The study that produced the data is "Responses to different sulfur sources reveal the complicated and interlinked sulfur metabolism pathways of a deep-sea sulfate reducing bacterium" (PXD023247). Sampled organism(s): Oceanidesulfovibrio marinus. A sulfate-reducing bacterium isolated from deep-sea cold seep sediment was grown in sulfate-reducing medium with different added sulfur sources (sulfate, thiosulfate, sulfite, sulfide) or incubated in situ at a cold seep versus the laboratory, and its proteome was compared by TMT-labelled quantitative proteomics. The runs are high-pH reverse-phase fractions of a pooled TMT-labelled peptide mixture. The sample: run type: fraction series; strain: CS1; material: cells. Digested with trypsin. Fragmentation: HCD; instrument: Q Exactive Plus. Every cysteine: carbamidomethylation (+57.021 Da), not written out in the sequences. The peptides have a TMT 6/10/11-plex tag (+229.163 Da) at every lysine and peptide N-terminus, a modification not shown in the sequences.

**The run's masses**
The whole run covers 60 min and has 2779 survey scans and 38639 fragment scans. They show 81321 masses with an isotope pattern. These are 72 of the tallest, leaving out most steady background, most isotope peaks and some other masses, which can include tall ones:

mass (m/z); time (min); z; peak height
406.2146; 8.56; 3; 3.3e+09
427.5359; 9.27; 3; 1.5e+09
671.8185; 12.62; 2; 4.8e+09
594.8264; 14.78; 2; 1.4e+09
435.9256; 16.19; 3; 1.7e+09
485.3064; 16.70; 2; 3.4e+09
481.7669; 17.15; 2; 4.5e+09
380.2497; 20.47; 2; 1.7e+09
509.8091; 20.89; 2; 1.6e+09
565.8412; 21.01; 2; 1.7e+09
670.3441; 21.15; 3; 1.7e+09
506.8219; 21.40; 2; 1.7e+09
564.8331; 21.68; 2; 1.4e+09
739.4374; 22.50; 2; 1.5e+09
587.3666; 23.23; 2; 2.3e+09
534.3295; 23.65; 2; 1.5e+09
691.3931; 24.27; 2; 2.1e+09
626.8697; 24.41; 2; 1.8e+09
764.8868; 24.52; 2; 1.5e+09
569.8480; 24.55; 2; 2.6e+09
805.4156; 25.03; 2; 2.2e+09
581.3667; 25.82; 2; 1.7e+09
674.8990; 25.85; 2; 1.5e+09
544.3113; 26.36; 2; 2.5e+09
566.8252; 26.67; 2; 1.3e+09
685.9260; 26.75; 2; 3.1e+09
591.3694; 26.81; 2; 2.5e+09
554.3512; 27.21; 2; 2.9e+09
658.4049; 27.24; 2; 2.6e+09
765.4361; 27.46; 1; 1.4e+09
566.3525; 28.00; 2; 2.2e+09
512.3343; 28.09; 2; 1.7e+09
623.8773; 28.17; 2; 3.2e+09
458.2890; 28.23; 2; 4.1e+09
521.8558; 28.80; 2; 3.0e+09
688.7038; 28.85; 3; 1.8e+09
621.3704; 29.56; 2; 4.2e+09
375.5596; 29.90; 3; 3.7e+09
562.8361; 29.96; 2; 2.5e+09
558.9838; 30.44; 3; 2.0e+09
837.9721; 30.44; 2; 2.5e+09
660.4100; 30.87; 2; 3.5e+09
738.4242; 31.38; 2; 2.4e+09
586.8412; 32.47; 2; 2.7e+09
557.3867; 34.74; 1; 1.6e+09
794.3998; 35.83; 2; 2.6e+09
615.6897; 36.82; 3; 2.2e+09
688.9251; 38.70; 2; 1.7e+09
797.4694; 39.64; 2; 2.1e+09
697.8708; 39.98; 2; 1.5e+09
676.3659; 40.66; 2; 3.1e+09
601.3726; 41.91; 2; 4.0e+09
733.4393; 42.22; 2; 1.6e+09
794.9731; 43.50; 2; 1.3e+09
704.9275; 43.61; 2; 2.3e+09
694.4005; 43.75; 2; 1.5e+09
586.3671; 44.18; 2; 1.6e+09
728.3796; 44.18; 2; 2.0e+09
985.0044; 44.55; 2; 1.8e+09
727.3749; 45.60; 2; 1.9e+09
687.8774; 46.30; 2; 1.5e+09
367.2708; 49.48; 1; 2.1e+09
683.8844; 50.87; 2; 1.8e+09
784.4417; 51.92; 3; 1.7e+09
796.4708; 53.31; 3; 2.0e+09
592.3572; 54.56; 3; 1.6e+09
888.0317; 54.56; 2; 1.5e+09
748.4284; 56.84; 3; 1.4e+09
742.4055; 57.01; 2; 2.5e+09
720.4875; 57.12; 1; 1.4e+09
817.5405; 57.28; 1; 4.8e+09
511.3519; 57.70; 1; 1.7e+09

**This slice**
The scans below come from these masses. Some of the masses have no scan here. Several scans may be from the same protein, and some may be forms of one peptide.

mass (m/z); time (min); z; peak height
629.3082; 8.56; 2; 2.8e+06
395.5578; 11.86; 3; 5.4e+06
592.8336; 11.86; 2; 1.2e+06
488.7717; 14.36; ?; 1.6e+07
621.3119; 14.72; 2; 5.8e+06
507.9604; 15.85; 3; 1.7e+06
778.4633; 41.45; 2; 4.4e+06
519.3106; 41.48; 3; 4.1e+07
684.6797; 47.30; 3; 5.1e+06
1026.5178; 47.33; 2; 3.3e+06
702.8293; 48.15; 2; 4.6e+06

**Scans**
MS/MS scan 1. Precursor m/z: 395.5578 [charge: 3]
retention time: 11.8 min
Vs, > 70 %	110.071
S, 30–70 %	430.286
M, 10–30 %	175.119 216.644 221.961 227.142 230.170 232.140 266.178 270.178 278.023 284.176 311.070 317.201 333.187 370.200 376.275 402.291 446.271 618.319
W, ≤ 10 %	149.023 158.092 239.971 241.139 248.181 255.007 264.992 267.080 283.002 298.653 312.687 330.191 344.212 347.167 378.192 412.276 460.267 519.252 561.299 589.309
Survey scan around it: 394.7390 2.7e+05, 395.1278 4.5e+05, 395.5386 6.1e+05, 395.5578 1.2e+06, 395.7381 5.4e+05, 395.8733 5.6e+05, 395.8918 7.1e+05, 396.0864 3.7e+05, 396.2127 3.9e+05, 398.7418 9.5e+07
Possible peptides: {"SLHGDISAR": "99%"}
From: YicC family protein (DQK91_20620, A0A6P1ZB56)
Marked peaks:
ion	m/z
H immonium	110.071
y1-NH3	158.092
y1	175.119
whole tag	230.170
b3 2+	284.176
b4 2+	312.687
b1	317.201
y3	333.187
b5 2+	370.200
y7 2+	378.192
a2	402.291
b2-H2O	412.276
b2	430.286
y4	446.271
y5	561.299
y6	618.319

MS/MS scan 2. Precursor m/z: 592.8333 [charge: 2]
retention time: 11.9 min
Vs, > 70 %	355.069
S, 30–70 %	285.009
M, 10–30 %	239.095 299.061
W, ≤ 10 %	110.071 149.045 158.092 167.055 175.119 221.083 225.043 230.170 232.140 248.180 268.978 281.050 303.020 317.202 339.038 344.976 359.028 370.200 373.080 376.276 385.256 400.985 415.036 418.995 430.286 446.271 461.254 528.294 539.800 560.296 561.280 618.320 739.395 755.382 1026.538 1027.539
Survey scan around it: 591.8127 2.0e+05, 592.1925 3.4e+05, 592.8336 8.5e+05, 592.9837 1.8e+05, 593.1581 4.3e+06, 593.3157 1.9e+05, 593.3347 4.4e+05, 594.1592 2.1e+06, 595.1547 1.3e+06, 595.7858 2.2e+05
The same neutral mass as scan 1, at another charge and at about the same time. Recurring here: that scan's b1, b2, b5 2+, y1, y4 and y6.
Possible peptides: {"SLHGDISAR": "90%"}
From: YicC family protein (DQK91_20620, A0A6P1ZB56)
Marked peaks:
ion	m/z
H immonium	110.071
y1-NH3	158.092
y1	175.119
whole tag	230.170
b1	317.202
b5 2+	370.200
b2	430.286
y4	446.271
b7-H2O 2+	461.254
y6	618.320
b5	739.395
y7	755.382

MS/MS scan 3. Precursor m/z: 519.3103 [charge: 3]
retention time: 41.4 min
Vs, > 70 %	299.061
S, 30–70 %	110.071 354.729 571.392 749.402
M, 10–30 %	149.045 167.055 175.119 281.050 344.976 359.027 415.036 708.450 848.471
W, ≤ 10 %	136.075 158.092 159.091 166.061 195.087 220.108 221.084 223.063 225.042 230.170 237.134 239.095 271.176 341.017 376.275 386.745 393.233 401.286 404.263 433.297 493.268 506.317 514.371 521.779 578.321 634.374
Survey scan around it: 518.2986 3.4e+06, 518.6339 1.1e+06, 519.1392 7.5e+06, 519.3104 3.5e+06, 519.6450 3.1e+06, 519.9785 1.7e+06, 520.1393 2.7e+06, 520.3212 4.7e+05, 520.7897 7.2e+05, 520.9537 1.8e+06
Possible peptides: {"YLQDVHGLLLR": "99%"}
From: Hydroxyacid dehydrogenase (E8L03_11145, A0ABX6NIK8)
Marked peaks:
ion	m/z
H immonium	110.071
Y immonium	136.075
y1-NH3	158.092
y1	175.119
internal-HG	195.087
whole tag	230.170
internal-VH	237.134
y2-NH3	271.176
y6 2+	354.729
b1	393.233
y3	401.286
y7 2+	404.263
b6 2+	493.268
b2	506.317
y4	514.371
b7 2+	521.779
y5	571.392
b8 2+	578.321
b3	634.374
y6	708.450
b4	749.402
b5	848.471

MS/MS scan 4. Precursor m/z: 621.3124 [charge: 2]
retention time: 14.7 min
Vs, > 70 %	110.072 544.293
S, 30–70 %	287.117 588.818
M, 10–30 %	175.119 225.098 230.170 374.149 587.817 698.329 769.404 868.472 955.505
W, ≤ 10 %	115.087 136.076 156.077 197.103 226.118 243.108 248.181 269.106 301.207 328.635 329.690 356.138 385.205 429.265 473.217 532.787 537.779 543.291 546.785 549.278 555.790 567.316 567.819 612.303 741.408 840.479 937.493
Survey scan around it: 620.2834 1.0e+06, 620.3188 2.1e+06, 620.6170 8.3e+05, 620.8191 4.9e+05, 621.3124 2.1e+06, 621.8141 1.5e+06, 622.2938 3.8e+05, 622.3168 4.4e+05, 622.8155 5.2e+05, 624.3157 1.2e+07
Possible peptides: {"AQDPQVSHM": "99%"}
From: YicC family protein (DQK91_20620, A0A6P1ZB56)
Marked peaks:
ion	m/z
H immonium	110.072
internal-SH-CO	197.103
internal-SH	225.098
internal-PQ	226.118
whole tag	230.170
y2-H2O	269.106
y2	287.117
b1	301.207
y3-H2O	356.138
y3	374.149
b2	429.265
y4	473.217
b8-H2O 2+	537.779
b3	544.293
b8 2+	546.785
internal-PQVSH	549.278
precursor-H2O 2+	612.303
y6	698.329
a5	741.408
b5	769.404
a6	840.479
b6	868.472
b7-H2O	937.493
b7	955.505

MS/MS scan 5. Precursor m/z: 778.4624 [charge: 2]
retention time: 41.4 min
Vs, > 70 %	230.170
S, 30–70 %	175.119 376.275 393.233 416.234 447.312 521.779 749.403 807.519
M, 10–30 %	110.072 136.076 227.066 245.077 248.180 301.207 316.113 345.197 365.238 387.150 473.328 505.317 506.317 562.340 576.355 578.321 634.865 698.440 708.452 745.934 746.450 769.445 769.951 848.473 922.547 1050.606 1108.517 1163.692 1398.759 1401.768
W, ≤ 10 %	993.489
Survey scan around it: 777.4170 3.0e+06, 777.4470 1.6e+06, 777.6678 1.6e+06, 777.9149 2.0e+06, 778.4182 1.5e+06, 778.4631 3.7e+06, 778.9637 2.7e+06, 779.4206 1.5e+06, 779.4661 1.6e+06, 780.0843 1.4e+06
Same neutral mass as scan 3, at another charge and at about the same time. Shared peaks include scan 3's b1, b2, b4, b5, b7 2+, b8 2+, y1 and y6.
Possible peptides: {"YLQDVHGLLLR": "99%"}
From: Hydroxyacid dehydrogenase (E8L03_11145, A0ABX6NIK8)
Marked peaks:
ion	m/z
H immonium	110.072
Y immonium	136.076
y1	175.119
whole tag	230.170
a1	365.238
b1	393.233
b2	506.317
b7 2+	521.779
b8 2+	578.321
b9 2+	634.865
y6	708.452
b4	749.403
precursor-NH3 2+	769.951
y7	807.519
b5	848.473
y8	922.547
y9	1050.606
y10	1163.692

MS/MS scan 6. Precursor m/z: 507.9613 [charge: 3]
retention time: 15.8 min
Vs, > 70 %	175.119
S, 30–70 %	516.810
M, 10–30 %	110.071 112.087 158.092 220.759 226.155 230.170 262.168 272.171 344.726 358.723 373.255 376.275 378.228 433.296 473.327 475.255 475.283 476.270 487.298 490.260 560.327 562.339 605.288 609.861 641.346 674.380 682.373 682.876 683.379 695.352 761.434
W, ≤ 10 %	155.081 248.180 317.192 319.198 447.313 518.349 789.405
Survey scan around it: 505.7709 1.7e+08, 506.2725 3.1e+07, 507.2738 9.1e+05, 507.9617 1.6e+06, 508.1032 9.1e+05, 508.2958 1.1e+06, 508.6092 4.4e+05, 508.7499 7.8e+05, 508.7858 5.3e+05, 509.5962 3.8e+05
Possible peptides: {"HRPLALDSVER": "99%"}
From: Spore protein YkvP/CgeB glycosyl transferase-like domain-containing protein (DQK91_06600, A0A6P1ZIG8)
Marked peaks:
ion	m/z
H immonium	110.071
R-NH3 immonium	112.087
y1-NH3	158.092
y1	175.119
whole tag	230.170
b2 2+	262.168
b4-NH3 2+	358.723
y4	490.260
b7 2+	516.810
b8 2+	560.327
y5	605.288
b9 2+	609.861
b10 2+	674.380
precursor 2+	761.434
y7	789.405

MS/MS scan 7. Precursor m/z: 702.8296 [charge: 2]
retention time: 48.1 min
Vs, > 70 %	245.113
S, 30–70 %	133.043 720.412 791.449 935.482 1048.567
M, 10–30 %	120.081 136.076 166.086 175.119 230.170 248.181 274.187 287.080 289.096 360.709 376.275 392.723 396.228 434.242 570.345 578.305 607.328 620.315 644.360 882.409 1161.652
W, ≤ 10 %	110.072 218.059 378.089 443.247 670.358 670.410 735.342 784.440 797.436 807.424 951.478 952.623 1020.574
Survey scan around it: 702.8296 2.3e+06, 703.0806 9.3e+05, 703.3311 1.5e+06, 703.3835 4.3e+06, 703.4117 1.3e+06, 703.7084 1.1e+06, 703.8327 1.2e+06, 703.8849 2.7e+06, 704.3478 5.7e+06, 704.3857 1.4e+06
Possible peptides: {"TFELACCGAF": "99%"}
From: Spore protein YkvP/CgeB glycosyl transferase-like domain-containing protein (DQK91_06600, A0A6P1ZIG8)
Marked peaks:
ion	m/z
F immonium	120.081
C(cam) immonium	133.043
y1	166.086
whole tag	230.170
b3	607.328
b4	720.412
b5	791.449
b6	951.478

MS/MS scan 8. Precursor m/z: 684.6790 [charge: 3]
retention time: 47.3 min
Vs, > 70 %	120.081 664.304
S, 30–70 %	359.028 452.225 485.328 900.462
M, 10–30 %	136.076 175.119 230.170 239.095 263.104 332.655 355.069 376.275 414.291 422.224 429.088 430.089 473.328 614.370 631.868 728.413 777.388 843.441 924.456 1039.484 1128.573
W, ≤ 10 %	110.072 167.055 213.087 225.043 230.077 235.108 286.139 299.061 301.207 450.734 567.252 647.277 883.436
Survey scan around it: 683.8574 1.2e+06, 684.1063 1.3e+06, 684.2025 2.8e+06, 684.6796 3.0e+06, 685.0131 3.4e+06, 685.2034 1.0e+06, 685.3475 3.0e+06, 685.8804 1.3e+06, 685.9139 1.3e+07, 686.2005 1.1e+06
Possible peptides: {"ALAENDGLDFLPDYNR": "99%"}
From: YicC family protein (DQK91_20620, A0A6P1ZB56)
Marked peaks:
ion	m/z
F immonium	120.081
Y immonium	136.076
y1	175.119
internal-PD	213.087
internal-ND	230.077
whole tag	230.170
internal-DF-CO	235.108
internal-DF	263.104
internal-DGL	286.139
b1	301.207
y5 2+	332.655
b2	414.291
y3	452.225
b3	485.328
y4	567.252
b4	614.370
y5-NH3	647.277
y5	664.304
b5	728.413
y6	777.388
b6	843.441
b7-NH3	883.436
b7	900.462
y7	924.456
y8	1039.484
b9	1128.573

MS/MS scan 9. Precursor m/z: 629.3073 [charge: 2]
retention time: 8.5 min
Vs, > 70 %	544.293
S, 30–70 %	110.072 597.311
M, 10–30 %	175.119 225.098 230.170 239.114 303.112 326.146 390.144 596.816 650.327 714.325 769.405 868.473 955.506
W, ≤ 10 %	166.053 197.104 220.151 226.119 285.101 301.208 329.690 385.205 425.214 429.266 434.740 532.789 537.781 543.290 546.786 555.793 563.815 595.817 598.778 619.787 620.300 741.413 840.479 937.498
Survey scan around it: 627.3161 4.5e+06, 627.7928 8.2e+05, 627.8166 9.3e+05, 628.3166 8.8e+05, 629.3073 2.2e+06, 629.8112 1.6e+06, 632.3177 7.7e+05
Compared with scan 4, the neutral mass is about 15.99 Da heavier. The peaks in common include that scan's b1, b2, b3, b5, b6, b7 and b8 2+. Shifted by that mass: scan 4's y2 to 303.112, y3 to 390.144, y6 to 714.325.
Possible peptides: {"AQDPQVSHM(+15.99)": "99%"}
From: YicC family protein (DQK91_20620, A0A6P1ZB56)
Marked peaks:
ion	m/z
H immonium	110.072
y1	166.053
internal-SH-CO	197.104
internal-SH	225.098
internal-PQ	226.119
whole tag	230.170
y2-CH4SO	239.114
y2-H2O	285.101
b1	301.208
y2	303.112
y3-CH4SO	326.146
y3	390.144
y4-CH4SO	425.214
b2	429.266
b8-H2O 2+	537.781
b3	544.293
b8 2+	546.786
precursor-CH4SO 2+	597.311
precursor-H2O 2+	620.300
y6-CH4SO	650.327
y6	714.325
a5	741.413
b5	769.405
a6	840.479
b6	868.473
b7-H2O	937.498
b7	955.506

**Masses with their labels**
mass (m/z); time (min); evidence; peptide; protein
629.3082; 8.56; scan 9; AQDPQVSHM(+15.99); YicC family protein (A0A6P1ZB56)
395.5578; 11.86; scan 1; SLHGDISAR; YicC family protein (A0A6P1ZB56)
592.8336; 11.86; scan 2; SLHGDISAR; YicC family protein (A0A6P1ZB56)
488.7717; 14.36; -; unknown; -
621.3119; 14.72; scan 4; AQDPQVSHM; YicC family protein (A0A6P1ZB56)
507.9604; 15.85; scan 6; HRPLALDSVER; Spore protein YkvP/CgeB glycosyl transferase-like domain-containing protein (A0A6P1ZIG8)
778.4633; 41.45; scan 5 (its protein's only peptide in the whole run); YLQDVHGLLLR; Hydroxyacid dehydrogenase (A0ABX6NIK8) (rests on one peptide)
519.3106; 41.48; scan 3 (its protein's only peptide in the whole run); YLQDVHGLLLR; Hydroxyacid dehydrogenase (A0ABX6NIK8) (rests on one peptide)
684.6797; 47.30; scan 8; ALAENDGLDFLPDYNR; YicC family protein (A0A6P1ZB56)
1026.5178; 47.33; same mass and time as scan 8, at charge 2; ALAENDGLDFLPDYNR; YicC family protein (A0A6P1ZB56)
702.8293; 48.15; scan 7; TFELACCGAF; Spore protein YkvP/CgeB glycosyl transferase-like domain-containing protein (A0A6P1ZIG8)

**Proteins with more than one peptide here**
- Scans 1, 2, 4, 8 and 9: 3 peptides of YicC family protein (DQK91_20620, A0A6P1ZB56). These scans cover residues 98-113, 171-179 and 270-278 of its 297 residues.
- Scans 6 and 7: 2 peptides of Spore protein YkvP/CgeB glycosyl transferase-like domain-containing protein (DQK91_06600, A0A6P1ZIG8). These scans cover residues 169-179 and 270-279 of its 433 residues.